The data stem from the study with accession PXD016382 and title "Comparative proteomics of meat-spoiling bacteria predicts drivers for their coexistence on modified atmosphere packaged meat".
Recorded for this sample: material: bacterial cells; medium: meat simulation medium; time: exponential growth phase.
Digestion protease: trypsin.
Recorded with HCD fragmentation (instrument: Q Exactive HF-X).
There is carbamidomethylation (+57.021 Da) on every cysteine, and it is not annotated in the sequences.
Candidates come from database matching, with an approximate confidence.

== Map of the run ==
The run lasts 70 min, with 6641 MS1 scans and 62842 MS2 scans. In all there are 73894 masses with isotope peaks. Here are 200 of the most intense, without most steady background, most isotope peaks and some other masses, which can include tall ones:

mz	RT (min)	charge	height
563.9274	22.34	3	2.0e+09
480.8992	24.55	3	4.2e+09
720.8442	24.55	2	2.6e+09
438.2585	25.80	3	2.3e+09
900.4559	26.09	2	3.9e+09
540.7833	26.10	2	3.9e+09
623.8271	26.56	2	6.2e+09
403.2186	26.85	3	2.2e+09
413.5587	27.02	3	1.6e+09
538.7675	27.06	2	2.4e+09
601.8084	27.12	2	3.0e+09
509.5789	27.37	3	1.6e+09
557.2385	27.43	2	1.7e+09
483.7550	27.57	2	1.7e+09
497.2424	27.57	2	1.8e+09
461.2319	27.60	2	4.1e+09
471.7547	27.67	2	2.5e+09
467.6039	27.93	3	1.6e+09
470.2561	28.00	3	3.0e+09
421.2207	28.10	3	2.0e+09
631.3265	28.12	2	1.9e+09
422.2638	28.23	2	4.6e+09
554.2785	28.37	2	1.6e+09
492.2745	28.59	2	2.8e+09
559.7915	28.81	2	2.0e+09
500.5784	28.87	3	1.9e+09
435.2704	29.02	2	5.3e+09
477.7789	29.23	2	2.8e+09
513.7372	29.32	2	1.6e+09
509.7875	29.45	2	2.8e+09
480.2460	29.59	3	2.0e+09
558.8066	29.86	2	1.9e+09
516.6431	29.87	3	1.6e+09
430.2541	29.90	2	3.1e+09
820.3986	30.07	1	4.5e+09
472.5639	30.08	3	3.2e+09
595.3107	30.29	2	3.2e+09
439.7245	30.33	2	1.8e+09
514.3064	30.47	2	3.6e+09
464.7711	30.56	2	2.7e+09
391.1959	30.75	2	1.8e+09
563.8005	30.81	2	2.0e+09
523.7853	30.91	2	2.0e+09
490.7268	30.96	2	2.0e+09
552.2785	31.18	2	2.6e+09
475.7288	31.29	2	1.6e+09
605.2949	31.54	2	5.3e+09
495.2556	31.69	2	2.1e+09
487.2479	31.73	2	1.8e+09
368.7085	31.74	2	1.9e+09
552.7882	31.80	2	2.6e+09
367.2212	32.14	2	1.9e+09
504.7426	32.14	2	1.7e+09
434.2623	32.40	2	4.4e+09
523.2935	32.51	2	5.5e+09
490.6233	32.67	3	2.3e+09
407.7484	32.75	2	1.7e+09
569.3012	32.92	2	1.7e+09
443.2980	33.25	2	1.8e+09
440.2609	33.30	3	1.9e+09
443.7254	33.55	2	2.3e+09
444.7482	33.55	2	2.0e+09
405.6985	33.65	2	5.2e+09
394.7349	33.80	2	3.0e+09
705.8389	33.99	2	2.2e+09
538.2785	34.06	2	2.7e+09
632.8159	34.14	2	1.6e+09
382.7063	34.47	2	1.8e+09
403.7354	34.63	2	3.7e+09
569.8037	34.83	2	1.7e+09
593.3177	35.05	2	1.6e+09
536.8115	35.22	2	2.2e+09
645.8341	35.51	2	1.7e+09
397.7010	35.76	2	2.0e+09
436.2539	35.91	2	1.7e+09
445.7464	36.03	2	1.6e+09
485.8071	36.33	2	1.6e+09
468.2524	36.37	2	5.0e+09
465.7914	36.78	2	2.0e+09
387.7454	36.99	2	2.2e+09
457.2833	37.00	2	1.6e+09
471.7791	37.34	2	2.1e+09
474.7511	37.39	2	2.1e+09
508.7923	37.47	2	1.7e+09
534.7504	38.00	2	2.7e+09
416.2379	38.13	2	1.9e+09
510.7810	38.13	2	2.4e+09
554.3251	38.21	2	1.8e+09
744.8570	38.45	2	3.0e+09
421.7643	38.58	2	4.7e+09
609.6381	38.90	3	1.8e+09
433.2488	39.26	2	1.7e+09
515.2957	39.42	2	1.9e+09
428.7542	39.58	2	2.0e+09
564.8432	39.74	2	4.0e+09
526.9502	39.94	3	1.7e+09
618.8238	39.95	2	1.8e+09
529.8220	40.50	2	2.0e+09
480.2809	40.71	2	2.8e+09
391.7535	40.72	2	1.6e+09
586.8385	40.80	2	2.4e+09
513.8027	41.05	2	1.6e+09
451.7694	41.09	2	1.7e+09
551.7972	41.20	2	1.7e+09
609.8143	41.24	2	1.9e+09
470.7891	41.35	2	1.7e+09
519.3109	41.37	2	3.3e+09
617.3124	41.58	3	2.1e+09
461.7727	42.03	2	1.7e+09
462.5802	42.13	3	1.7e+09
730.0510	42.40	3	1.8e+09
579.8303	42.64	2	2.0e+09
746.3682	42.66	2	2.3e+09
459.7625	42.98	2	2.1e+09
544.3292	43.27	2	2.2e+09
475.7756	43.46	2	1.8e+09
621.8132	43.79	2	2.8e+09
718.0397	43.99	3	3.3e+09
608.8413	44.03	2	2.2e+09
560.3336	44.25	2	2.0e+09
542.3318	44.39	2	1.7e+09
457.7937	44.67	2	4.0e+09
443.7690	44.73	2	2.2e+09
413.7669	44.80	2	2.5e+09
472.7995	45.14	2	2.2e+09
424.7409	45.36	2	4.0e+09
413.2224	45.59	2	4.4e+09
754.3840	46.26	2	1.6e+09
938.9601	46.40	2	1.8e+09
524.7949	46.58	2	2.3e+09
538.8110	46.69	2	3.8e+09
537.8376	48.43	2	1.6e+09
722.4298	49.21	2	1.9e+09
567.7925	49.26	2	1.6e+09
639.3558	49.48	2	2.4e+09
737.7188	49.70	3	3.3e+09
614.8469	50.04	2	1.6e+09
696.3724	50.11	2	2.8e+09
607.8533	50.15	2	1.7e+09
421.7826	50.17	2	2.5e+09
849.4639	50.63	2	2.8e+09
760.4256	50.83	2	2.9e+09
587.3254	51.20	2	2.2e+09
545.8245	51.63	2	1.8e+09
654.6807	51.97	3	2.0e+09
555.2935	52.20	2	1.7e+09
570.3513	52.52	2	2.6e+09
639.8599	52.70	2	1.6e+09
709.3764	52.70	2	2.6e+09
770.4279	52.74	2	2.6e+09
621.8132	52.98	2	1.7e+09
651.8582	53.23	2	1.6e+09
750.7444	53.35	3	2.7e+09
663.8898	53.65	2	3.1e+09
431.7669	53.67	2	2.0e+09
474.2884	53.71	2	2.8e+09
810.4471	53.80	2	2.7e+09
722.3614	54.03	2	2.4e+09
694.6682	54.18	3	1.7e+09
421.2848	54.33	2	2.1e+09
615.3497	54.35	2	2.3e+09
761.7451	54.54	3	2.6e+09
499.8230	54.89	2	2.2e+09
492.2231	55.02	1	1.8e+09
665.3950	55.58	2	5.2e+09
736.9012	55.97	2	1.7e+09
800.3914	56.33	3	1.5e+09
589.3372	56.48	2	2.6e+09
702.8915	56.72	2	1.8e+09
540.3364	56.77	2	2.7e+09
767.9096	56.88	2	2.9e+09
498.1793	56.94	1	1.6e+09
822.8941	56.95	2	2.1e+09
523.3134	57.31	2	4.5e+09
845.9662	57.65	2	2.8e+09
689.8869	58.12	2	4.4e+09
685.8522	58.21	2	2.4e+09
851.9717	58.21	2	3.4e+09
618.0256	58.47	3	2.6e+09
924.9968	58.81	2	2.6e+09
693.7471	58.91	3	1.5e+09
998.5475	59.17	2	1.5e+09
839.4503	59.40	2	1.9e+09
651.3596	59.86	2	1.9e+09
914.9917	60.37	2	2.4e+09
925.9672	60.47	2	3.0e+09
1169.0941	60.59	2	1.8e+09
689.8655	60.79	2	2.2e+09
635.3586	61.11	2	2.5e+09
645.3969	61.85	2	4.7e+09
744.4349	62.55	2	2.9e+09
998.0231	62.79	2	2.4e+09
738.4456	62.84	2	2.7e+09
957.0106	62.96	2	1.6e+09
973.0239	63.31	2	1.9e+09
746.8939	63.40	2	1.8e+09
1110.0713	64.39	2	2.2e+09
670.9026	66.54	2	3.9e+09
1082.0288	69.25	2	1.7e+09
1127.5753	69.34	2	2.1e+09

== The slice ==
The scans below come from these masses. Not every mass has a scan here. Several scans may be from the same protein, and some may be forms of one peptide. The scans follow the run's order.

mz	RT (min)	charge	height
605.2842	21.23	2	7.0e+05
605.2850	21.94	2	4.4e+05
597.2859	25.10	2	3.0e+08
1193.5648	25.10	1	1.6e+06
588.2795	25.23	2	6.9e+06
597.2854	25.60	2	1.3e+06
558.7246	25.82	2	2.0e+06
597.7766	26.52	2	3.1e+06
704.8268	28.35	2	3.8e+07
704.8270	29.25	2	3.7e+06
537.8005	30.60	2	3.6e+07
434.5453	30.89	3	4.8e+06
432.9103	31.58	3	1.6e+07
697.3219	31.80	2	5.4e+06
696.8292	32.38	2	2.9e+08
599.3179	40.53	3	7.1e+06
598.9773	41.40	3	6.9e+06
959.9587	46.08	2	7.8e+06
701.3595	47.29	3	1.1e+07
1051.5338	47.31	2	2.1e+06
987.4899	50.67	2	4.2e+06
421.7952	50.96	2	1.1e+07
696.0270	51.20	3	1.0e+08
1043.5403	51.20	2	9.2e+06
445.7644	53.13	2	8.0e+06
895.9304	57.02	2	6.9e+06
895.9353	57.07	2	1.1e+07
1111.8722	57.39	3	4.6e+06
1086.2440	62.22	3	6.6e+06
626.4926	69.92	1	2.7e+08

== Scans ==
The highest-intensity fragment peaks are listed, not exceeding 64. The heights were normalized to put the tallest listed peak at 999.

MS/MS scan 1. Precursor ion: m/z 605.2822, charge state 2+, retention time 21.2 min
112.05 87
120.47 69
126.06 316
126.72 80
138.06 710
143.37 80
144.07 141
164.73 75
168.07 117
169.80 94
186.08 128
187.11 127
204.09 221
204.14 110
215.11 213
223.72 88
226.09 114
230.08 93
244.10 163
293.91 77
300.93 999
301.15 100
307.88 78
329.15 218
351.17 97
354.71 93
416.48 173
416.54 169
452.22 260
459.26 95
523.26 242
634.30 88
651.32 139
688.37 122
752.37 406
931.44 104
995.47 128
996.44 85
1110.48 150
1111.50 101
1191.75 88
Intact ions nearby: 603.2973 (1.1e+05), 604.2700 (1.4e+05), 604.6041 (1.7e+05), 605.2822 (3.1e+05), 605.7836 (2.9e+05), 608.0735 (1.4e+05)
Fragment ions:
204.14 → y2 +GK
351.17 → y3 +M(ox)
452.22 → y4 +T
523.26 → y5 +A
651.32 → y6 +Q
752.37 → y7 +T
995.47 → y9 +NE
1110.48 → y10 +D
215.11 → b2 +VD
329.15 → b3 +N
459.26 → y5-CH4SO
634.30 → y6-NH3
688.37 → y7-CH4SO
187.11 → a2
Ranked matches:
- VDNETQATM(ox)GK (confidence 0.99)

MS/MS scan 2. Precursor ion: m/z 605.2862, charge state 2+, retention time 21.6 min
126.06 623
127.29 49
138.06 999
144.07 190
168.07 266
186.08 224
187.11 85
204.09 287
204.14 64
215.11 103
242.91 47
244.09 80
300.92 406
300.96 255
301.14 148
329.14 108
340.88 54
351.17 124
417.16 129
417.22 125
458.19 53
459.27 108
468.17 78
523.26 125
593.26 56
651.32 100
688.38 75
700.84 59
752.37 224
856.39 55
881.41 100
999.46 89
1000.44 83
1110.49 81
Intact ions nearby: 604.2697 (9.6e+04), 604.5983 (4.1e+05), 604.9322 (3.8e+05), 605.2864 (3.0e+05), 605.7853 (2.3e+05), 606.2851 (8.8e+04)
Same precursor as scan 1 and at about the same time. The peaks in common include that scan's b2, b3, y2, y3, y5, y6, y7 and y10.
Fragment ions:
204.14 → y2 +GK
351.17 → y3 +M(ox)
523.26 → y5 +AT
651.32 → y6 +Q
752.37 → y7 +T
881.41 → y8 +E
1110.49 → y10 +DN
215.11 → b2 +VD
329.14 → b3 +N
458.19 → b4 +E
187.11 → a2
Ranked matches:
- VDNETQATM(ox)GK (confidence 0.90)

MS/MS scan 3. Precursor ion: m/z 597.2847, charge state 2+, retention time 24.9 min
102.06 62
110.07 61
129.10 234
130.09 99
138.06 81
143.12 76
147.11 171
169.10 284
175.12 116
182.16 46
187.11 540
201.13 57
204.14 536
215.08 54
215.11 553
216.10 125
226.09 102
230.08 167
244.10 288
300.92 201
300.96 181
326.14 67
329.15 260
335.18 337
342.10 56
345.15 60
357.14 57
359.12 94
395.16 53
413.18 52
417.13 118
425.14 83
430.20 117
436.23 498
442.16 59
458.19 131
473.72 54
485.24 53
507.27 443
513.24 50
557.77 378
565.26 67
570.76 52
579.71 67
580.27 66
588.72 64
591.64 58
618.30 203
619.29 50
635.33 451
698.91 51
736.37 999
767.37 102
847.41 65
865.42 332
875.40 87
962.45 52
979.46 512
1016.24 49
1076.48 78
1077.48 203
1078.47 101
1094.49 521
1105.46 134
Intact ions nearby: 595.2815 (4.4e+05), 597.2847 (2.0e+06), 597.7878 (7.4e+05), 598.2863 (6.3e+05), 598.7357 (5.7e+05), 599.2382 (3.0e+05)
Relative to scan 1, the neutral mass is about 15.99 Da lighter. Recurring here: that scan's b2, b3 and y2. Moved by the same mass: scan 1's y3 to 335.18, y4 to 436.23, y5 to 507.27, y6 to 635.33, y7 to 736.37.
Fragment ions:
147.11 → y1 +K
204.14 → y2 +G
335.18 → y3 +M
436.23 → y4 +T
507.27 → y5 +A
635.33 → y6 +Q
736.37 → y7 +T
865.42 → y8 +E
979.46 → y9 +N
1094.49 → y10 +D
215.11 → b2 +VD
329.15 → b3 +N
458.19 → b4 +E
129.10 → y1-H2O
130.09 → y1-NH3
618.30 → y6-NH3
847.41 → y8-H2O
1076.48 → y10-H2O
187.11 → a2
430.20 → a4
216.10 → int. NE-CO
226.09 → int. NE-H2O
230.08 → int. DN
244.10 → int. NE
345.15 → int. NET
359.12 → int. DNE
102.06 → imm(E)
Ranked matches:
- VDNETQATMGK (confidence 0.99)

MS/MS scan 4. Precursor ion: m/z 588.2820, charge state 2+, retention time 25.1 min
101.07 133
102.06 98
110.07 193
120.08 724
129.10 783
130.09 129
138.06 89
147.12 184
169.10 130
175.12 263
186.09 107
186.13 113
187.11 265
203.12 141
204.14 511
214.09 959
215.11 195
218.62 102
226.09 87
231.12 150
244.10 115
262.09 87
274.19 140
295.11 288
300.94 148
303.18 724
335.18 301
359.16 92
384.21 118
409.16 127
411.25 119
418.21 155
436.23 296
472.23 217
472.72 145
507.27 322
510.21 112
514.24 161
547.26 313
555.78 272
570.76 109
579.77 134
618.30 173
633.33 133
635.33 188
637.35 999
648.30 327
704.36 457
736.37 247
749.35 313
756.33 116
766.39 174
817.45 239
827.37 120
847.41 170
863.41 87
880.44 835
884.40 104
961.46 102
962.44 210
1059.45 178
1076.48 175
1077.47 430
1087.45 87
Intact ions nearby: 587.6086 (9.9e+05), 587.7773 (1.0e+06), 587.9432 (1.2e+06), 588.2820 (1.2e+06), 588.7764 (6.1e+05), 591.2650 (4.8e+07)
Fragment ions: none made
Ranked matches: not identified

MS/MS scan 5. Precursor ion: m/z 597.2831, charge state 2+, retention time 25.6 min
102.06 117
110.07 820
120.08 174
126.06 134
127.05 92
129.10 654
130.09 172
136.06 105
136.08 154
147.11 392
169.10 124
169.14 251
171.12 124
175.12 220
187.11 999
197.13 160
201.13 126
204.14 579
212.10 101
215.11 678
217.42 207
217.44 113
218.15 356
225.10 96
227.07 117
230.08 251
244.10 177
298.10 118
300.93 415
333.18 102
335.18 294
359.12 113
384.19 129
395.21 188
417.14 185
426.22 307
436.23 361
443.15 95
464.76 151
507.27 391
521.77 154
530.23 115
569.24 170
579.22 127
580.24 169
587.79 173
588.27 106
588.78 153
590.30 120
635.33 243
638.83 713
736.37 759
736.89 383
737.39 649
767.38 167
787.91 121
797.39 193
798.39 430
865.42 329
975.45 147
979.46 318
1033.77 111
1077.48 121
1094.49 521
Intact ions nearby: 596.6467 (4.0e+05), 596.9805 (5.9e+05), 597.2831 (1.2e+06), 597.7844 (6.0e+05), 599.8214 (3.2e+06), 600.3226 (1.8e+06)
Same precursor as scan 3. Recurring here: scan 3's y3, y4, y5, y6, y7, y8, y9 and y10.
Fragment ions:
147.11 → y1 +K
204.14 → y2 +G
335.18 → y3 +M
436.23 → y4 +T
507.27 → y5 +A
635.33 → y6 +Q
736.37 → y7 +T
865.42 → y8 +E
979.46 → y9 +N
1094.49 → y10 +D
215.11 → b2 +VD
129.10 → y1-H2O
130.09 → y1-NH3
1077.48 → y10-NH3
187.11 → a2
588.27 → p-H2O++
588.78 → p-NH3++
359.12 → int. DNE
102.06 → imm(E)
Ranked matches:
- VDNETQATMGK (confidence 0.99)

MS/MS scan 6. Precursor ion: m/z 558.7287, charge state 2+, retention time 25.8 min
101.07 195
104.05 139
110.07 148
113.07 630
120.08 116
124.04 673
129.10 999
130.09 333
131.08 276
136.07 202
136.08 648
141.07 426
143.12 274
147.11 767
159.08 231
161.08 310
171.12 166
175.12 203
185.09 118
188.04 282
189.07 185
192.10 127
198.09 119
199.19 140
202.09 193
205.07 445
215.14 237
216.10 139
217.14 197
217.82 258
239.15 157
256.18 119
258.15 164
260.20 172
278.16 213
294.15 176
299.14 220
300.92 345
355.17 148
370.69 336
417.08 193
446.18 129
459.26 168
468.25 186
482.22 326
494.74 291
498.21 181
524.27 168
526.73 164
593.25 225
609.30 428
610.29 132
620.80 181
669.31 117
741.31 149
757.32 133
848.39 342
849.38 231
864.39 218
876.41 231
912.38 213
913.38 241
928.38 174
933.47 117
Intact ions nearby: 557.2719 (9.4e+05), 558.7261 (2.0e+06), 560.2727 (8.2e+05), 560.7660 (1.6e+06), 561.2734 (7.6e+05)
Fragment ions:
147.11 → y1 +K
294.15 → y2 +M(ox)
482.22 → y4 +GM
610.29 → y5 +Q
741.31 → y6 +M
912.38 → y8 +GN
205.07 → b2 +GM(ox)
129.10 → y1-H2O
130.09 → y1-NH3
593.25 → y5-NH3
848.39 → y8-CH4SO
141.07 → b2-CH4SO
198.09 → b3-CH4SO
526.73 → p-CH4SO++
101.07 → imm(Q)
104.05 → imm(M)
913.38 → y8 isotope
Ranked matches:
- GM(ox)GNMQGMM(ox)K (confidence 0.40)
- GM(ox)GNMQGM(ox)MK (confidence 0.30)
- GMGNM(ox)QGMM(ox)K (confidence 0.10)
- GMGNM(ox)QGM(ox)MK (confidence 0.10)
Too few site-determining ions to place the modification firmly.

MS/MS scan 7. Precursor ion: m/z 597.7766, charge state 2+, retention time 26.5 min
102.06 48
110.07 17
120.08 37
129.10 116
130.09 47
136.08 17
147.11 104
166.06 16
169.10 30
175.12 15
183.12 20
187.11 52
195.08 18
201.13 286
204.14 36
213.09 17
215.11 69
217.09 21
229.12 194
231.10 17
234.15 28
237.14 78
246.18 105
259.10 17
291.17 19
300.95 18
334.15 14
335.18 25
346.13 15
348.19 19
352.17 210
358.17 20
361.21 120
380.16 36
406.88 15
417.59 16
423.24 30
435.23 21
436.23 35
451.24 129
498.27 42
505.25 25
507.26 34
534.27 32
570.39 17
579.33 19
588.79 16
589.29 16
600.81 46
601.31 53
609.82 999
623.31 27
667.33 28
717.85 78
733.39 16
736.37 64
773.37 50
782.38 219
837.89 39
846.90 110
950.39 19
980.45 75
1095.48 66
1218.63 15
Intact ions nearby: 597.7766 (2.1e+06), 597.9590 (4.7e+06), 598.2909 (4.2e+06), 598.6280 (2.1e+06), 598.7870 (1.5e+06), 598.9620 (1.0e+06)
Relative to scan 3, the neutral mass is about 0.98 Da heavier. Shared peaks include scan 3's b2, y1, y2, y3, y4, y5 and y7. Moved by the same mass: scan 3's y9 to 980.45, y10 to 1095.48.
Fragment ions:
147.11 → y1 +K
204.14 → y2 +G
335.18 → y3 +M
436.23 → y4 +T
507.26 → y5 +A
736.37 → y7 +TQ
980.45 → y9 +N(deam)E
1095.48 → y10 +D
215.11 → b2 +VD
129.10 → y1-H2O
130.09 → y1-NH3
187.11 → a2
102.06 → imm(E)
Ranked matches:
- VDN(deam)ETQATMGK (confidence 0.90)

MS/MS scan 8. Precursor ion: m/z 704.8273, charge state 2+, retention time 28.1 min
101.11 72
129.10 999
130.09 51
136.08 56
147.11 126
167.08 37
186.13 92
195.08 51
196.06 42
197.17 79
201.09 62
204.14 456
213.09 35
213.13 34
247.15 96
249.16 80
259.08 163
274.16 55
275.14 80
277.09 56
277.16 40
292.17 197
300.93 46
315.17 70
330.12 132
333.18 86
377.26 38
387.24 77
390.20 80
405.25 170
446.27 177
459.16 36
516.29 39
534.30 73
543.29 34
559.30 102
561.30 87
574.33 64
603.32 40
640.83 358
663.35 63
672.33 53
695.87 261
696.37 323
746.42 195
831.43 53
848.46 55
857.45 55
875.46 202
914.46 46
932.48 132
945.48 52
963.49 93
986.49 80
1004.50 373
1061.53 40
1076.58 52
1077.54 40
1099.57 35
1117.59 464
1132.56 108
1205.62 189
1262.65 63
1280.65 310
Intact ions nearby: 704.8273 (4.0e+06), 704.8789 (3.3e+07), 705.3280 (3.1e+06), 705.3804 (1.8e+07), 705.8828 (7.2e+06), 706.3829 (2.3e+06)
Fragment ions:
147.11 → y1 +K
390.20 → y3 +NE
574.33 → y5 +AL
831.43 → y7 +QE
932.48 → y8 +T
1061.53 → y9 +E
1132.56 → y10 +A
277.09 → b2 +EM(ox)
129.10 → y1-H2O
130.09 → y1-NH3
914.46 → y8-H2O
213.09 → b2-CH4SO
259.08 → b2-H2O
330.12 → b3-H2O
459.16 → b4-H2O
101.11 → imm(K)
Ranked matches:
- EM(ox)AETQEALNEK (confidence 0.90)
Probable second peptide in the scan: KYIEEGKDLEGK, charge 2, m/z 704.88; its peaks: y2 204.14, b2 292.17, y3 333.18, b3 405.25, y4 446.27, b4 534.30, y5 561.30, b5 663.35, y7 746.42, b7 848.46, y8 875.46, b8 963.49, y9 1004.50, b9 1076.58, y10 1117.59, b10 1205.62, b11 1262.65, y11 1280.65

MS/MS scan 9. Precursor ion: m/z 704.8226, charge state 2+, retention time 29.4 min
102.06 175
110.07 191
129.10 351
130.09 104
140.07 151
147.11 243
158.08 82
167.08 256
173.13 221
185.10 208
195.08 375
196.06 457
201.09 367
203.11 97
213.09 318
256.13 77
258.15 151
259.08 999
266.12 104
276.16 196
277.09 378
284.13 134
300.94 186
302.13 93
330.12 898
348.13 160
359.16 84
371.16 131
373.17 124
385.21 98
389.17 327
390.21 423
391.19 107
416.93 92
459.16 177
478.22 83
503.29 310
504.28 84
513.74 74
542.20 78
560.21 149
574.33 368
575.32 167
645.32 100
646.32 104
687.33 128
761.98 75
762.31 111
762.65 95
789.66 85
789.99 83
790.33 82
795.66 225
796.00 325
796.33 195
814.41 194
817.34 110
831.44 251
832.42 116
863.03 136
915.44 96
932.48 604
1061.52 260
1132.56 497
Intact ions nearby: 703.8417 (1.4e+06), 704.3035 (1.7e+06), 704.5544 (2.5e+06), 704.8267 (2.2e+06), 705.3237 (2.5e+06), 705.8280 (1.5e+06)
The same precursor as scan 8. Recurring here: that scan's b2, y1, y3, y5, y7, y8, y9 and y10.
Fragment ions:
147.11 → y1 +K
276.16 → y2 +E
390.21 → y3 +N
503.29 → y4 +L
574.33 → y5 +A
831.44 → y7 +QE
932.48 → y8 +T
1061.52 → y9 +E
1132.56 → y10 +A
277.09 → b2 +EM(ox)
348.13 → b3 +A
129.10 → y1-H2O
130.09 → y1-NH3
258.15 → y2-H2O
373.17 → y3-NH3
814.41 → y7-NH3
915.44 → y8-NH3
213.09 → b2-CH4SO
259.08 → b2-H2O
284.13 → b3-CH4SO
330.12 → b3-H2O
459.16 → b4-H2O
560.21 → b5-H2O
102.06 → a1
201.09 → int. AE
359.16 → int. ETQ
Ranked matches:
- EM(ox)AETQEALNEK (confidence 0.90)

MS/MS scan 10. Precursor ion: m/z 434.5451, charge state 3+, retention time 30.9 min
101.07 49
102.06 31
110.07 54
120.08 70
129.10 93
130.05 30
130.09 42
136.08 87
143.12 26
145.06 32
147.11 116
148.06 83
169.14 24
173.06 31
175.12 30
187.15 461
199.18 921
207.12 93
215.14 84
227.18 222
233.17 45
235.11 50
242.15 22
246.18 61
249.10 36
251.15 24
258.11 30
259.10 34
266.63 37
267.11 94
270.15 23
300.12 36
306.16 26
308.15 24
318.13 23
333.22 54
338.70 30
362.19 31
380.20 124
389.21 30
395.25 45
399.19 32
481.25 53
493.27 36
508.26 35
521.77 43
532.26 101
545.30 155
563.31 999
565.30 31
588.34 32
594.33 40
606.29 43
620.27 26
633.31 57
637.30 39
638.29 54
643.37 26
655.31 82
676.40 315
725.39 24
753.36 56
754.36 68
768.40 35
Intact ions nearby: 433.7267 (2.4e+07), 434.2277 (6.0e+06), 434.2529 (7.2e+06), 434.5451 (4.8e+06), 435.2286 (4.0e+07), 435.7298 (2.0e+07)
Fragment ions:
175.12 → y1 +R
725.39 → y5
521.77 → y8++ +GPY
173.06 → b2 +DG
145.06 → a2
110.07 → imm(H)
136.08 → imm(Y)
Ranked matches:
- DGSGPYHYHLR (confidence 0.90)

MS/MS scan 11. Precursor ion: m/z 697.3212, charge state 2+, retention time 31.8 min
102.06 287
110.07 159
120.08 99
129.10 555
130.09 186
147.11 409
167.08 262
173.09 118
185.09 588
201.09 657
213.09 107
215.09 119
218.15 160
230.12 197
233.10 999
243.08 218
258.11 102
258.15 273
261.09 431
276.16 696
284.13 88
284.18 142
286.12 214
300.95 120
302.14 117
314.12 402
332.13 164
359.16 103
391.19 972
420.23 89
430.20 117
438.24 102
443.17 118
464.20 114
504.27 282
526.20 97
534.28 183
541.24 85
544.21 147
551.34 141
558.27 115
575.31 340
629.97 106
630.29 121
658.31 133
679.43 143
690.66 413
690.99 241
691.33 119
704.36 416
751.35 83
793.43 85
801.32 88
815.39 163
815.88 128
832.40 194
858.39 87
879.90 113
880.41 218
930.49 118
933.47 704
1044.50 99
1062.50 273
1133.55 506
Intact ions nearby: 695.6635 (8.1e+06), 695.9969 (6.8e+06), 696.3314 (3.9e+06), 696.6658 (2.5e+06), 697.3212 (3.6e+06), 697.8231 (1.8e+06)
Fragment ions:
147.11 → y1 +K
276.16 → y2 +E
391.19 → y3 +N(deam)
504.27 → y4 +L
575.31 → y5 +A
704.36 → y6 +E
933.47 → y8 +TQ
1062.50 → y9 +E
1133.55 → y10 +A
261.09 → b2 +EM
332.13 → b3 +A
129.10 → y1-H2O
130.09 → y1-NH3
258.15 → y2-H2O
815.39 → y7-NH3
1044.50 → y9-H2O
558.27 → y10-H2O++
243.08 → b2-H2O
314.12 → b3-H2O
443.17 → b4-H2O
544.21 → b5-H2O
801.32 → b7-H2O
102.06 → a1
233.10 → a2
173.09 → int. AE-CO
201.09 → int. AE
230.12 → int. TQ
258.11 → int. QE
284.13 → int. AET-H2O
302.14 → int. AET
359.16 → int. ETQ
430.20 → int. AETQ
Ranked matches:
- EMAETQEALN(deam)EK (confidence 0.99)

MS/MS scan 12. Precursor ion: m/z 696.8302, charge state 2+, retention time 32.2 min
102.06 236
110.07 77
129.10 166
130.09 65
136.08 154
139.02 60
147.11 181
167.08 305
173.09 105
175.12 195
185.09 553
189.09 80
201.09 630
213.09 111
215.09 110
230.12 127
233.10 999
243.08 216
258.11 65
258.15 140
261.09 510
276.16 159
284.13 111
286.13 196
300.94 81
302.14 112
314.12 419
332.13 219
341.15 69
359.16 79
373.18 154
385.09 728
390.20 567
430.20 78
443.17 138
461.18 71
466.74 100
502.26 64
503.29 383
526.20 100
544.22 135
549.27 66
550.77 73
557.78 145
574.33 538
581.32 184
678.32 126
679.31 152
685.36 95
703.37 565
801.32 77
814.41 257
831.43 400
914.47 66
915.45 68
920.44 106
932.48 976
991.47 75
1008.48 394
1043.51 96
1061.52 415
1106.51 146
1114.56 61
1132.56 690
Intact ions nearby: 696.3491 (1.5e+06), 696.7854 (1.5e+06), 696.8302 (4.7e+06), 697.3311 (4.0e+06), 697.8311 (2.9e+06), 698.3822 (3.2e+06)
Relative to scan 11, this peptide measures about 0.98 Da lighter. Recurring here: scan 11's b2, b3, y1 and y2. Shifted by that mass: that scan's y3 to 390.20, y4 to 503.29, y5 to 574.33, y6 to 703.37, y8 to 932.48.
Fragment ions:
147.11 → y1 +K
276.16 → y2 +E
390.20 → y3 +N
503.29 → y4 +L
574.33 → y5 +A
703.37 → y6 +E
831.43 → y7 +Q
932.48 → y8 +T
466.74 → y8++
1061.52 → y9 +E
1132.56 → y10 +A
261.09 → b2 +EM
332.13 → b3 +A
461.18 → b4 +E
129.10 → y1-H2O
130.09 → y1-NH3
258.15 → y2-H2O
373.18 → y3-NH3
685.36 → y6-H2O
814.41 → y7-NH3
914.47 → y8-H2O
915.45 → y8-NH3
1043.51 → y9-H2O
1114.56 → y10-H2O
557.78 → y10-H2O++
243.08 → b2-H2O
314.12 → b3-H2O
443.17 → b4-H2O
544.22 → b5-H2O
801.32 → b7-H2O
102.06 → a1
233.10 → a2
173.09 → int. AE-CO
201.09 → int. AE
230.12 → int. TQ
258.11 → int. QE
284.13 → int. AET-H2O
302.14 → int. AET
341.15 → int. ETQ-H2O
359.16 → int. ETQ
430.20 → int. AETQ
Ranked matches:
- EMAETQEALNEK (confidence 0.99)

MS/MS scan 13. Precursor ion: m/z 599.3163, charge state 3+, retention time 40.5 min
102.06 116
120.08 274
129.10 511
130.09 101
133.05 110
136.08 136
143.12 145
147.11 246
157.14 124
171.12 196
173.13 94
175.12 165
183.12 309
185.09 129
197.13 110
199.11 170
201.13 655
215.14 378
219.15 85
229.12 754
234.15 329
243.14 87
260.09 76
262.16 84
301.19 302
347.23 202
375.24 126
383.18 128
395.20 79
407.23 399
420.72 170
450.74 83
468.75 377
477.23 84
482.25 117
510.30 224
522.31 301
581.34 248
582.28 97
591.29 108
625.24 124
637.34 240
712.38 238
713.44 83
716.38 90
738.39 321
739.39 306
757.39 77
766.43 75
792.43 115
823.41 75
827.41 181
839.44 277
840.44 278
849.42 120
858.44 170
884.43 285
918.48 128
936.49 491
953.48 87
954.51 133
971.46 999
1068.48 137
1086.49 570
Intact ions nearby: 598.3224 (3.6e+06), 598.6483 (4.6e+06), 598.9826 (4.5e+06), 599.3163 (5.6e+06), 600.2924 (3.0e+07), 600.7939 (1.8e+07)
Fragment ions: none made
Ranked matches: unidentified

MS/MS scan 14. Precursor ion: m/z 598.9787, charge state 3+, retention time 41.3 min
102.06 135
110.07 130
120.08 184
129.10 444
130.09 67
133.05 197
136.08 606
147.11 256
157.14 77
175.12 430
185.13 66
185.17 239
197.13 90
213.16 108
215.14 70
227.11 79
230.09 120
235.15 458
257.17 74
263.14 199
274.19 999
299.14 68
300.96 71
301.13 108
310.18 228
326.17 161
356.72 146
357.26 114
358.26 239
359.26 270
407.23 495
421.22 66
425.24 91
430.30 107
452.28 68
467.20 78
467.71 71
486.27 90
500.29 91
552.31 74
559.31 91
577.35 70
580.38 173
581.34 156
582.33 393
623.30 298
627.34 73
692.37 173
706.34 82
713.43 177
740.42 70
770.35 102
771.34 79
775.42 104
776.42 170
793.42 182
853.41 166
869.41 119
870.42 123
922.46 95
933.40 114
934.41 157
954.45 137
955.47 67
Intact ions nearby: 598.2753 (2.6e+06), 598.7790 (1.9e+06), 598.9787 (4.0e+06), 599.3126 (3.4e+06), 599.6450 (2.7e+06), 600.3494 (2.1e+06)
Fragment ions:
147.11 → y1 +K
310.18 → y2 +Y
407.23 → y3 +P
577.35 → y5 +GI
692.37 → y6 +N(deam)
793.42 → y7 +T
922.46 → y8 +E
257.17 → b2 +KQ
713.43 → b6
129.10 → y1-H2O
130.09 → y1-NH3
775.42 → y7-H2O
120.08 → b2-H2O++
582.33 → b5-H2O
102.06 → imm(E)
133.05 → imm(C(cam))
136.08 → imm(Y)
Ranked matches:
- KQLTELCETN(deam)GIPYK (confidence 0.99)

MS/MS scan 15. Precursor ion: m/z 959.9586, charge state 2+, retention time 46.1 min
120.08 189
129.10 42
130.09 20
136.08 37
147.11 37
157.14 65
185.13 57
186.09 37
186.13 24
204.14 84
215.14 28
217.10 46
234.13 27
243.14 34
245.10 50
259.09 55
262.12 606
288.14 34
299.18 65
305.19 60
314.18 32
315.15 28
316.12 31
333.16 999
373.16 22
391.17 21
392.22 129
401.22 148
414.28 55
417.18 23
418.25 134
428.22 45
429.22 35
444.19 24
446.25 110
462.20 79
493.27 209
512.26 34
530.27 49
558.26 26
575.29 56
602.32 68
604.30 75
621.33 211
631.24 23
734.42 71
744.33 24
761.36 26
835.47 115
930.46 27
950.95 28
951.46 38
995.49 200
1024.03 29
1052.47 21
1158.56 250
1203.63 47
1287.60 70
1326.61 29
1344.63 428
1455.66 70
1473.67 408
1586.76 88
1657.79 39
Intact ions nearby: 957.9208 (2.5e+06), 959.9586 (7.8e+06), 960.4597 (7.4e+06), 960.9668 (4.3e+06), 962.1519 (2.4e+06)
Fragment ions:
147.11 → y1 +K
204.14 → y2 +G
305.19 → y3 +T
392.22 → y4 +S
493.27 → y5 +T
621.33 → y6 +Q
734.42 → y7 +I
835.47 → y8 +T
995.49 → y9 +C
1158.56 → y10 +Y
1287.60 → y11 +E
1344.63 → y12 +G
1473.67 → y13 +E
1586.76 → y14 +I
1657.79 → y15 +A
262.12 → b2 +FN
333.16 → b3 +A
446.25 → b4 +I
575.29 → b5 +E
761.36 → b7 +GE
129.10 → y1-H2O
130.09 → y1-NH3
186.13 → y2-H2O
604.30 → y6-NH3
1326.61 → y12-H2O
1455.66 → y13-H2O
245.10 → b2-NH3
315.15 → b3-H2O
429.22 → b4-NH3
558.26 → b5-NH3
744.33 → b7-NH3
234.13 → a2
418.25 → a4
950.95 → p-H2O++
157.14 → int. AI-CO
185.13 → int. AI
186.09 → int. NA
215.14 → int. TI
243.14 → int. IE
299.18 → int. NAI
314.18 → int. AIE
316.12 → int. EGE
428.22 → int. NAIE
120.08 → imm(F)
136.08 → imm(Y)
Ranked matches:
- FNAIEGEYCTIQTSTGK (confidence 0.99)

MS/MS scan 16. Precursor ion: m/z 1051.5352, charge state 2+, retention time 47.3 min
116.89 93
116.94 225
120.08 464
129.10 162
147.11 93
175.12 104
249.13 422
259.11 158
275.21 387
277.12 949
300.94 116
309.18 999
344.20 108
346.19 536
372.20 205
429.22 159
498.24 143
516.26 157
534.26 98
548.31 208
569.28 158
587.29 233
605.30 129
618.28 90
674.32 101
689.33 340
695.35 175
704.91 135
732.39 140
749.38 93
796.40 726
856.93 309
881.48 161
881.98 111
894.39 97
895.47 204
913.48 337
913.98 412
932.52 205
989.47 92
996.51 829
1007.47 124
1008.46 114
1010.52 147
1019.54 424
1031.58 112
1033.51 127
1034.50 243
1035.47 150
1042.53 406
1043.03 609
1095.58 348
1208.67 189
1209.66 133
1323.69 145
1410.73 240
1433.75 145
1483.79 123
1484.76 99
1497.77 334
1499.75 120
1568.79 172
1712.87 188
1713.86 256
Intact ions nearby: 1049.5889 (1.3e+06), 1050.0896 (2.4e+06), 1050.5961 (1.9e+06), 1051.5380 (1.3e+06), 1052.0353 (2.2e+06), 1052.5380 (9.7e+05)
Fragment ions:
147.11 → y1 +K
275.21 → y2 +K
548.31 → y5 +TGD
695.35 → y6 +M(ox)
796.40 → y7 +T
895.47 → y8 +V
996.51 → y9 +T
1095.58 → y10 +V
1208.67 → y11 +L
1323.69 → y12 +D
1410.73 → y13 +S
1497.77 → y14 +S
749.38 → y14++
1568.79 → y15 +A
1712.87 → y17 +GS
856.93 → y17++
913.48 → y18++ +I
277.12 → b2 +EF
534.26 → b5 +IGS
605.30 → b6 +A
894.39 → b9 +SSD
1007.47 → b10 +L
129.10 → y1-H2O
732.39 → y7-CH4SO
932.52 → y9-CH4SO
1031.58 → y10-CH4SO
259.11 → b2-H2O
372.20 → b3-H2O
429.22 → b4-H2O
516.26 → b5-H2O
587.29 → b6-H2O
674.32 → b7-H2O
989.47 → b10-H2O
249.13 → a2
1019.54 → p-CH4SO++
1042.53 → p-H2O++
1043.03 → p-NH3++
120.08 → imm(F)
913.98 → y18++ isotope
1713.86 → y17 isotope
Ranked matches:
- EFIGSASSDLVTVTM(ox)TGDKK (confidence 0.99)

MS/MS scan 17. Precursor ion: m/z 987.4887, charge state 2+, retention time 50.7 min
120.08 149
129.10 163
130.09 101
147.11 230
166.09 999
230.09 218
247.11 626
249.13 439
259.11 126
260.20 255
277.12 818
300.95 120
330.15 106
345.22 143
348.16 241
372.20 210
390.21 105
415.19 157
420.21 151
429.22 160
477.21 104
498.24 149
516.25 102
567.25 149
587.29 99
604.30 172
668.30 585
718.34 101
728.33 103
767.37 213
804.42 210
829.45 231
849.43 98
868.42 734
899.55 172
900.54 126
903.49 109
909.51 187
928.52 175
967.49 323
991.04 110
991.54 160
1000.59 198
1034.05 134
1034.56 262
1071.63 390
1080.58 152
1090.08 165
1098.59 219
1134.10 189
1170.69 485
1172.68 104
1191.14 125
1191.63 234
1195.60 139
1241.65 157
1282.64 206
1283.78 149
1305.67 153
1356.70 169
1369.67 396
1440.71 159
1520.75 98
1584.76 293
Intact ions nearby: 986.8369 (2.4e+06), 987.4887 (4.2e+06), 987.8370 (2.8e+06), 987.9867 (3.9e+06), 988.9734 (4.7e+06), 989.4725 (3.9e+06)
Against scan 16, this peptide measures about 128.09 Da lighter. Shared peaks include that scan's b2 and y1. Moved by the same mass: that scan's y5 to 420.21 (y4 here), y6 to 567.25 (y5 here), y7 to 668.30 (y6 here), y8 to 767.37 (y7 here), y9 to 868.42 (y8 here).
Fragment ions:
147.11 → y1 +K
420.21 → y4 +TGD
567.25 → y5 +M(ox)
668.30 → y6 +T
767.37 → y7 +V
868.42 → y8 +T
967.49 → y9 +V
1080.58 → y10 +L
1195.60 → y11 +D
1282.64 → y12 +S
1369.67 → y13 +S
1440.71 → y14 +A
1584.76 → y16 +GS
849.43 → y17++ +I
277.12 → b2 +EF
390.21 → b3 +I
129.10 → y1-H2O
130.09 → y1-NH3
604.30 → y6-CH4SO
804.42 → y8-CH4SO
903.49 → y9-CH4SO
1305.67 → y13-CH4SO
259.11 → b2-H2O
372.20 → b3-H2O
429.22 → b4-H2O
516.25 → b5-H2O
587.29 → b6-H2O
249.13 → a2
330.15 → int. VTM(ox)-H2O
348.16 → int. VTM(ox)
120.08 → imm(F)
Ranked matches:
- EFIGSASSDLVTVTM(ox)TGDK (confidence 0.99)

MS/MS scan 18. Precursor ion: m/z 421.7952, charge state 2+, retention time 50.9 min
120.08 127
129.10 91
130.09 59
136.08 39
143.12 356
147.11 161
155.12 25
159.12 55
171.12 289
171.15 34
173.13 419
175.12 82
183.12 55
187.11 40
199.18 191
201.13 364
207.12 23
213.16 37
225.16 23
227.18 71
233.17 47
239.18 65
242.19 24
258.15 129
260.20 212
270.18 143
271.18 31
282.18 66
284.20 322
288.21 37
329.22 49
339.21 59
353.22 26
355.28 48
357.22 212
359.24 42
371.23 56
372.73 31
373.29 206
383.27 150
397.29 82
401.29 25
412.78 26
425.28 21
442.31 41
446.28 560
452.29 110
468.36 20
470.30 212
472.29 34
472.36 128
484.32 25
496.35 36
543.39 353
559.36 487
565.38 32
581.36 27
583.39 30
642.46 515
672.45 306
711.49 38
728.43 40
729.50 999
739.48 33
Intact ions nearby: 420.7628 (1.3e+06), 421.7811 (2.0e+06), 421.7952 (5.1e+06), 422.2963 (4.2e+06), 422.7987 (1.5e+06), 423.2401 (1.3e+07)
Fragment ions:
147.11 → y1 +K
260.20 → y2 +I
373.29 → y3 +L
472.36 → y4 +V
543.39 → y5 +A
642.46 → y6 +V
729.50 → y7 +S
201.13 → b2 +IS
371.23 → b4 +VA
470.30 → b5 +V
583.39 → b6 +L
129.10 → y1-H2O
130.09 → y1-NH3
242.19 → y2-H2O
355.28 → y3-H2O
711.49 → y7-H2O
183.12 → b2-H2O
282.18 → b3-H2O
353.22 → b4-H2O
452.29 → b5-H2O
565.38 → b6-H2O
173.13 → a2
442.31 → a5
143.12 → int. VA-CO
159.12 → int. SV-CO
171.12 → int. VA
187.11 → int. SV
199.18 → int. LI-CO
213.16 → int. VL
227.18 → int. LI
258.15 → int. SVA
270.18 → int. VAV
284.20 → int. AVL
357.22 → int. SVAV
383.27 → int. VAVL
397.29 → int. AVLI
Ranked matches:
- ISVAVLIK (confidence 0.99)

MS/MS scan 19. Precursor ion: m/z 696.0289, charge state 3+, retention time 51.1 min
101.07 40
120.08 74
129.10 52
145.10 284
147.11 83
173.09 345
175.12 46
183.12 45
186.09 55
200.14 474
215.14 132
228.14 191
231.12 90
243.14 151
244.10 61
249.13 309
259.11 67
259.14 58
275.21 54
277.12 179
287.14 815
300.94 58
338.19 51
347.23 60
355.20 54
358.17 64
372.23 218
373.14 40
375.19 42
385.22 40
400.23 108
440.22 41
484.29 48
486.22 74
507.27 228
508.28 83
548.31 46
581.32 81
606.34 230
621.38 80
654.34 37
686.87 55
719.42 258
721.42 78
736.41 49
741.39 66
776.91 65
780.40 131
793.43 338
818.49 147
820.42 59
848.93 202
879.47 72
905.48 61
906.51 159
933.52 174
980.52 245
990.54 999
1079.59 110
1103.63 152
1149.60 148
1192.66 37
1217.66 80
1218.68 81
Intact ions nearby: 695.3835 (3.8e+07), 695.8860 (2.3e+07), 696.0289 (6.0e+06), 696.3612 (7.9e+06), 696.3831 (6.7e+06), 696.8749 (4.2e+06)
Relative to scan 16, this peptide measures about 15.99 Da lighter. Shared peaks include scan 16's b2, y1, y2 and y5. Shifted by that mass, divided by the ion's charge: that scan's y7 to 780.40, y8 to 879.47, y9 to 980.52, y10 to 1079.59, y14++ to 741.39.
Fragment ions:
147.11 → y1 +K
275.21 → y2 +K
548.31 → y5 +TGD
780.40 → y7 +TM
879.47 → y8 +V
980.52 → y9 +T
1079.59 → y10 +V
741.39 → y14++
776.91 → y15++ +A
820.42 → y16++ +S
848.93 → y17++ +G
905.48 → y18++ +I
277.12 → b2 +EF
129.10 → y1-H2O
372.23 → y3-H2O
259.11 → b2-H2O
249.13 → a2
120.08 → imm(F)
Ranked matches:
- EFIGSASSDLVTVTMTGDKK (confidence 0.99)
Probable second peptide in the scan: TANIGDVIVCTVK, charge 2, m/z 695.39; its peaks: b2 173.09, b3 287.14, y3 347.23, y4 507.27, y5 606.34, y6 719.42, y7 818.49, y8 933.52, y9 990.54, y10 1103.63

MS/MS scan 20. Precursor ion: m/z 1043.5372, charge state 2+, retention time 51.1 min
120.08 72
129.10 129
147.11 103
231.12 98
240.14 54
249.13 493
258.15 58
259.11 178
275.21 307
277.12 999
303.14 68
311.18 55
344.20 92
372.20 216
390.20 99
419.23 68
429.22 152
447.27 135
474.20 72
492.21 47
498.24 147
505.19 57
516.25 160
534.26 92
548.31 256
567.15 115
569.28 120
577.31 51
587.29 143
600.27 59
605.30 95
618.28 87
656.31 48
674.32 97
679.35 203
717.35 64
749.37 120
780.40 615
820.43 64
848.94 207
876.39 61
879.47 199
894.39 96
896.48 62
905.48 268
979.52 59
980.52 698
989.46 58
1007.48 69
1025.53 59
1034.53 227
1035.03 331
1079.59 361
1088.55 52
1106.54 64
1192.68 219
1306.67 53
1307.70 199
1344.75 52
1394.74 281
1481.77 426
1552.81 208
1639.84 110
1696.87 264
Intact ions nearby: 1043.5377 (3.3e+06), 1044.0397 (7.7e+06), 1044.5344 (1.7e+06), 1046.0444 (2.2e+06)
The same neutral mass as scan 19, in a different charge state and at about the same time. The peaks in common include scan 19's y5, y7, y8, y9, y10, y16++, y17++ and y18++.
Fragment ions:
147.11 → y1 +K
275.21 → y2 +K
548.31 → y5 +TGD
679.35 → y6 +M
780.40 → y7 +T
879.47 → y8 +V
980.52 → y9 +T
1079.59 → y10 +V
1192.68 → y11 +L
1307.70 → y12 +D
1394.74 → y13 +S
1481.77 → y14 +S
1552.81 → y15 +A
1639.84 → y16 +S
820.43 → y16++
1696.87 → y17 +G
848.94 → y17++
905.48 → y18++ +I
277.12 → b2 +EF
390.20 → b3 +I
534.26 → b5 +GS
605.30 → b6 +A
894.39 → b9 +SSD
1007.48 → b10 +L
1306.67 → b13 +VTV
129.10 → y1-H2O
896.48 → y18-H2O++
259.11 → b2-H2O
372.20 → b3-H2O
429.22 → b4-H2O
516.25 → b5-H2O
587.29 → b6-H2O
674.32 → b7-H2O
876.39 → b9-H2O
989.46 → b10-H2O
1088.55 → b11-H2O
249.13 → a2
577.31 → a6
1034.53 → p-H2O++
1035.03 → p-NH3++
240.14 → int. IGS-H2O
258.15 → int. IGS
303.14 → int. GSAS
120.08 → imm(F)
Ranked matches:
- EFIGSASSDLVTVTMTGDKK (confidence 0.99)

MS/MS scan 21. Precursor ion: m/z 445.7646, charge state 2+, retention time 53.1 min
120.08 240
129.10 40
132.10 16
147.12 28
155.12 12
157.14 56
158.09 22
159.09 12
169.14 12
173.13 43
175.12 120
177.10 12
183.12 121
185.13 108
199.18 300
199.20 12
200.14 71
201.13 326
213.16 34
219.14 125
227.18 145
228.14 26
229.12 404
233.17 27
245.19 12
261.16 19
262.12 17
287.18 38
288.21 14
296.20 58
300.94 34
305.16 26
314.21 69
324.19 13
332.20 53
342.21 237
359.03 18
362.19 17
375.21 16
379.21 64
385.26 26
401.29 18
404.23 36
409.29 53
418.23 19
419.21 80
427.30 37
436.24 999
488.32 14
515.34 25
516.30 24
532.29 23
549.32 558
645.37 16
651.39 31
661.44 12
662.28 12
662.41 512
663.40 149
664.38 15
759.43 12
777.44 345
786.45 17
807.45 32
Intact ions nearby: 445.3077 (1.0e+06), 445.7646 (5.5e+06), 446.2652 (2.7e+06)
Fragment ions:
175.12 → y1 +R
379.21 → y3 +GF
436.24 → y4 +G
549.32 → y5 +I
662.41 → y6 +L
777.44 → y7 +D
229.12 → b2 +LD
342.21 → b3 +L
158.09 → y1-NH3
305.16 → y2-NH3
362.19 → y3-NH3
419.21 → y4-NH3
532.29 → y5-NH3
759.43 → y7-H2O
324.19 → b3-H2O
201.13 → a2
314.21 → a3
199.18 → int. LI-CO
227.18 → int. LI
228.14 → int. IGG
262.12 → int. GGF
375.21 → int. IGGF
120.08 → imm(F)
Ranked matches:
- LDLIGGFR (confidence 0.99)

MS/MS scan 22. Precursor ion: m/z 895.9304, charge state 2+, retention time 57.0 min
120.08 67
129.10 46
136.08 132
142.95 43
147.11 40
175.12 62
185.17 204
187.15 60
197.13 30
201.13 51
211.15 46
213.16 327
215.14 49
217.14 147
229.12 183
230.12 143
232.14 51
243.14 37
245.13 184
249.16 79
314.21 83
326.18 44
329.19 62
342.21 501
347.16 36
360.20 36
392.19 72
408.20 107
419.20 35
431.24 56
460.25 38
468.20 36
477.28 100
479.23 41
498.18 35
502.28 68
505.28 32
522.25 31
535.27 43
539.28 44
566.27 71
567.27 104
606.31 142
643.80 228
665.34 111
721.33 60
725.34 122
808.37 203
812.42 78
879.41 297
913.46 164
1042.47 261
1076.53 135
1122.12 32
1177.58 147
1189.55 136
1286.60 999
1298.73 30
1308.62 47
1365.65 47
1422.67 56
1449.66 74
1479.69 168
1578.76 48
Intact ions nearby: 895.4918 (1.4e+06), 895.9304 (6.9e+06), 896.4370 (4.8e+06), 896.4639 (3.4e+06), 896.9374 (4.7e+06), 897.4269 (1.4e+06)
Fragment ions:
175.12 → y1 +R
535.27 → y5
606.31 → y6 +A
721.33 → y7 +D
808.37 → y8 +S
879.41 → y9 +A
1042.47 → y10 +Y
1189.55 → y11 +F
1286.60 → y12 +P
643.80 → y12++
1449.66 → y13 +Y
725.34 → y13++
229.12 → b2 +LD
342.21 → b3 +I
505.28 → b4 +Y
201.13 → a2
314.21 → a3
477.28 → a4
217.14 → int. PF-CO
230.12 → int. ASA
245.13 → int. PF
392.19 → int. DIY
408.20 → int. YPF
479.23 → int. PFYA
566.27 → int. PFYAS
120.08 → imm(F)
136.08 → imm(Y)
Ranked matches:
- LDIYPFYASDASAAMR (confidence 0.90)
Probable second peptide in the scan: VLVGGGMTYTFYAAQGR, charge 2, m/z 895.96; its peaks: b2 213.16, y2 232.14, y3 360.20, y4 431.24, y5 502.28, y6 665.34, y7 812.42, y8 913.46, y9 1076.53, y10 1177.58, y11 1308.62, y12 1365.65, y13 1422.67, y14 1479.69, y15 1578.76

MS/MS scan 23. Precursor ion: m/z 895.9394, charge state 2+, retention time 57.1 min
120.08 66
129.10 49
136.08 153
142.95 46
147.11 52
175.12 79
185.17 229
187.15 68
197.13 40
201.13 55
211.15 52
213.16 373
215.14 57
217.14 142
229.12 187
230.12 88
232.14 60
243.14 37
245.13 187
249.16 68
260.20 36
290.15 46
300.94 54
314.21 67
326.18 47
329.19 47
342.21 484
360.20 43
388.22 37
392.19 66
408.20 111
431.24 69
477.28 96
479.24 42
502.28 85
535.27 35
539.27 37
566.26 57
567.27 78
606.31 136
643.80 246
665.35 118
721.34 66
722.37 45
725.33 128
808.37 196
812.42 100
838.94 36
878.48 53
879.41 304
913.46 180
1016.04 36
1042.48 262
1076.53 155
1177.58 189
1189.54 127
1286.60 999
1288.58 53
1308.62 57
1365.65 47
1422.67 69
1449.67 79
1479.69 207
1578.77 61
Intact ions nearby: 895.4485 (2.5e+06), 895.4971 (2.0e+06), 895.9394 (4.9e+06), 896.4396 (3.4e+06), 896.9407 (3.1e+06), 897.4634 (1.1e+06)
The same precursor as scan 22 and at about the same time. Recurring here: scan 22's y8, y9, y10, y11, y12, y12++, y13 and y13++.
Fragment ions:
175.12 → y1 +R
535.27 → y5
606.31 → y6 +A
721.34 → y7 +D
808.37 → y8 +S
879.41 → y9 +A
1042.48 → y10 +Y
1189.54 → y11 +F
1286.60 → y12 +P
643.80 → y12++
1449.67 → y13 +Y
725.33 → y13++
229.12 → b2 +LD
342.21 → b3 +I
201.13 → a2
314.21 → a3
217.14 → int. PF-CO
230.12 → int. ASA
245.13 → int. PF
392.19 → int. DIY
408.20 → int. YPF
479.24 → int. PFYA
566.26 → int. PFYAS
120.08 → imm(F)
136.08 → imm(Y)
Ranked matches:
- LDIYPFYASDASAAMR (confidence 0.99)
Probable second peptide in the scan: VLVGGGMTYTFYAAQGR, charge 2, m/z 895.96; its peaks: b2 213.16, y2 232.14, y3 360.20, y4 431.24, y5 502.28, y6 665.35, y7 812.42, y8 913.46, y9 1076.53, y10 1177.58, y11 1308.62, y12 1365.65, y13 1422.67, y14 1479.69, y15 1578.77

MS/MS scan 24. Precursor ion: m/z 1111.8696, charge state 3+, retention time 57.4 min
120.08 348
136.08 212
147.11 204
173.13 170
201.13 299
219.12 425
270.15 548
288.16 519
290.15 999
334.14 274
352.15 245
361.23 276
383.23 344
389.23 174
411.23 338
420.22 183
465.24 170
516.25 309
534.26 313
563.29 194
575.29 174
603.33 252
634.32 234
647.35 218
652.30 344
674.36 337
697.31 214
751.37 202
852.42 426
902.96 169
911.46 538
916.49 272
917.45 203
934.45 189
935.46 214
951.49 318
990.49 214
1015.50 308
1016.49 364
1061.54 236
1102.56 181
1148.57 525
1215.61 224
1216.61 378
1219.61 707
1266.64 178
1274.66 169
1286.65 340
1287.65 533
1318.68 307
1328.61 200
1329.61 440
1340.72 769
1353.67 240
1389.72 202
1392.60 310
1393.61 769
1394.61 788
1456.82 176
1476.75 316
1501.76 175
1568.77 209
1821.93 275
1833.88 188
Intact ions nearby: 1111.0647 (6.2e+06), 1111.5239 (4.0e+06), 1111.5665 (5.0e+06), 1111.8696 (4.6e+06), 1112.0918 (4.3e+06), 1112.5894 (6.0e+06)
Fragment ions:
147.11 → y1 +K
420.22 → y4 +TGD
652.30 → y6 +TM
751.37 → y7 +V
852.42 → y8 +T
951.49 → y9 +V
1266.64 → y12 +SDL
1353.67 → y13 +S
1568.77 → y16 +GSA
120.08 → imm(F)
Ranked matches:
- EMAETQEALN(deam)EKEFIGSASSDLVTVTMTGDK at M+1 (confidence 0.40)
- EMAETQEALNEKEFIGSASSDLVTVTMTGDK at M+2 (confidence 0.30)
- EMAETQ(deam)EALNEKEFIGSASSDLVTVTMTGDK at M+1 (confidence 0.15)
A deamidated peptide is hard to tell from a heavier isotope of the unmodified one.

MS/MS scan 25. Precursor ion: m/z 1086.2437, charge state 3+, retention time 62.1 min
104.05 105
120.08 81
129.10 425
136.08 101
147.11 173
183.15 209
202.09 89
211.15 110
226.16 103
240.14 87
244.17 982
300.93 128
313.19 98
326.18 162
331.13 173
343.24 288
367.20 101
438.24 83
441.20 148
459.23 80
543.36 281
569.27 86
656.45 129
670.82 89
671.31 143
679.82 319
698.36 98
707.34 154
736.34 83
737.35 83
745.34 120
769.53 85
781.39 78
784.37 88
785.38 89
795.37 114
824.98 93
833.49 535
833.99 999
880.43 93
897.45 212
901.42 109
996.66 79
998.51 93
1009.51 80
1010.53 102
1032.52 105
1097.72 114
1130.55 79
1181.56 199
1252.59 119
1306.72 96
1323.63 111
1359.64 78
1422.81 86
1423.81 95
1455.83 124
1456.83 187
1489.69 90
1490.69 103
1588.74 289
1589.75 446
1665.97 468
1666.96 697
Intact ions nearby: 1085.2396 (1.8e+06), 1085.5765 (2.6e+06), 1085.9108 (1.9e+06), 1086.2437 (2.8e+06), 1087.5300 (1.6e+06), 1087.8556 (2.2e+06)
Fragment ions: none made
Ranked matches: none found

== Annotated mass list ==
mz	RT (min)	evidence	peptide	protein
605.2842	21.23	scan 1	VDNETQATM(ox)GK	Nucleoid-associated protein RAK27_12075 (A0AAW9K6Q2)
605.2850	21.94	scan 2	VDNETQATM(ox)GK	Nucleoid-associated protein RAK27_12075 (A0AAW9K6Q2)
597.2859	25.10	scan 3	VDNETQATMGK	Nucleoid-associated protein RAK27_12075 (A0AAW9K6Q2)
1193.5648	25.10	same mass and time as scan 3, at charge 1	VDNETQATMGK	Nucleoid-associated protein RAK27_12075 (A0AAW9K6Q2)
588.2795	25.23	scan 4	not assigned	-
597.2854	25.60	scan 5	VDNETQATMGK	Nucleoid-associated protein RAK27_12075 (A0AAW9K6Q2)
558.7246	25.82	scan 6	GM(ox)GNMQGMM(ox)K (site uncertain)	Nucleoid-associated protein RAK27_12075 (A0AAW9K6Q2)
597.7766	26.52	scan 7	VDN(deam)ETQATMGK	Nucleoid-associated protein RAK27_12075 (A0AAW9K6Q2)
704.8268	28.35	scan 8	EM(ox)AETQEALNEK	Nucleoid-associated protein RAK27_12075 (A0AAW9K6Q2)
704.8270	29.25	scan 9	EM(ox)AETQEALNEK	Nucleoid-associated protein RAK27_12075 (A0AAW9K6Q2)
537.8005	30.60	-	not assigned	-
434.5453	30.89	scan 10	DGSGPYHYHLR	M42 family metallopeptidase (A0AAW9K5J0)
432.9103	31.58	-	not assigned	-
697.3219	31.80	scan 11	EMAETQEALN(deam)EK	Nucleoid-associated protein RAK27_12075 (A0AAW9K6Q2)
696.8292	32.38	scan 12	EMAETQEALNEK	Nucleoid-associated protein RAK27_12075 (A0AAW9K6Q2)
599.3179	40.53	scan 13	not assigned	-
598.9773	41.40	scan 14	KQLTELCETN(deam)GIPYK	M42 family metallopeptidase (A0AAW9K5J0)
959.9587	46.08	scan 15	FNAIEGEYCTIQTSTGK	M42 family metallopeptidase (A0AAW9K5J0)
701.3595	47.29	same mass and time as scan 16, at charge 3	EFIGSASSDLVTVTM(ox)TGDKK	Nucleoid-associated protein RAK27_12075 (A0AAW9K6Q2)
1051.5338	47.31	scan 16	EFIGSASSDLVTVTM(ox)TGDKK	Nucleoid-associated protein RAK27_12075 (A0AAW9K6Q2)
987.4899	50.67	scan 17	EFIGSASSDLVTVTM(ox)TGDK	Nucleoid-associated protein RAK27_12075 (A0AAW9K6Q2)
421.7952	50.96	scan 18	ISVAVLIK	M42 family metallopeptidase (A0AAW9K5J0)
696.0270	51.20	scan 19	EFIGSASSDLVTVTMTGDKK	Nucleoid-associated protein RAK27_12075 (A0AAW9K6Q2)
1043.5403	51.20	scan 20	EFIGSASSDLVTVTMTGDKK	Nucleoid-associated protein RAK27_12075 (A0AAW9K6Q2)
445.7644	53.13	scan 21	LDLIGGFR	M42 family metallopeptidase (A0AAW9K5J0)
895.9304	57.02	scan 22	LDIYPFYASDASAAMR	M42 family metallopeptidase (A0AAW9K5J0)
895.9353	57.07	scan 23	LDIYPFYASDASAAMR	M42 family metallopeptidase (A0AAW9K5J0)
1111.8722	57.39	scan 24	EMAETQEALN(deam)EKEFIGSASSDLVTVTMTGDK at M+1 (uncertain)	Nucleoid-associated protein RAK27_12075 (A0AAW9K6Q2)
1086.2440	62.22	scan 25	not assigned	-
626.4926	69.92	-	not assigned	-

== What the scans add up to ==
- Scans 1, 2, 3, 5, 6, 7, 8, 9, 11, 12, 16, 17, 19, 20 and 24: 6 peptides of Nucleoid-associated protein RAK27_12075 (RAK27_12075, A0AAW9K6Q2). These scans cover residues 3-12, 20-51 and 85-95 of its 103 residues.
- Scans 10, 14, 15, 18, 21, 22 and 23: 6 peptides of M42 family metallopeptidase (RAK27_07515, A0AAW9K5J0). These scans cover residues 85-109, 186-193 and 259-300 of its 345 residues.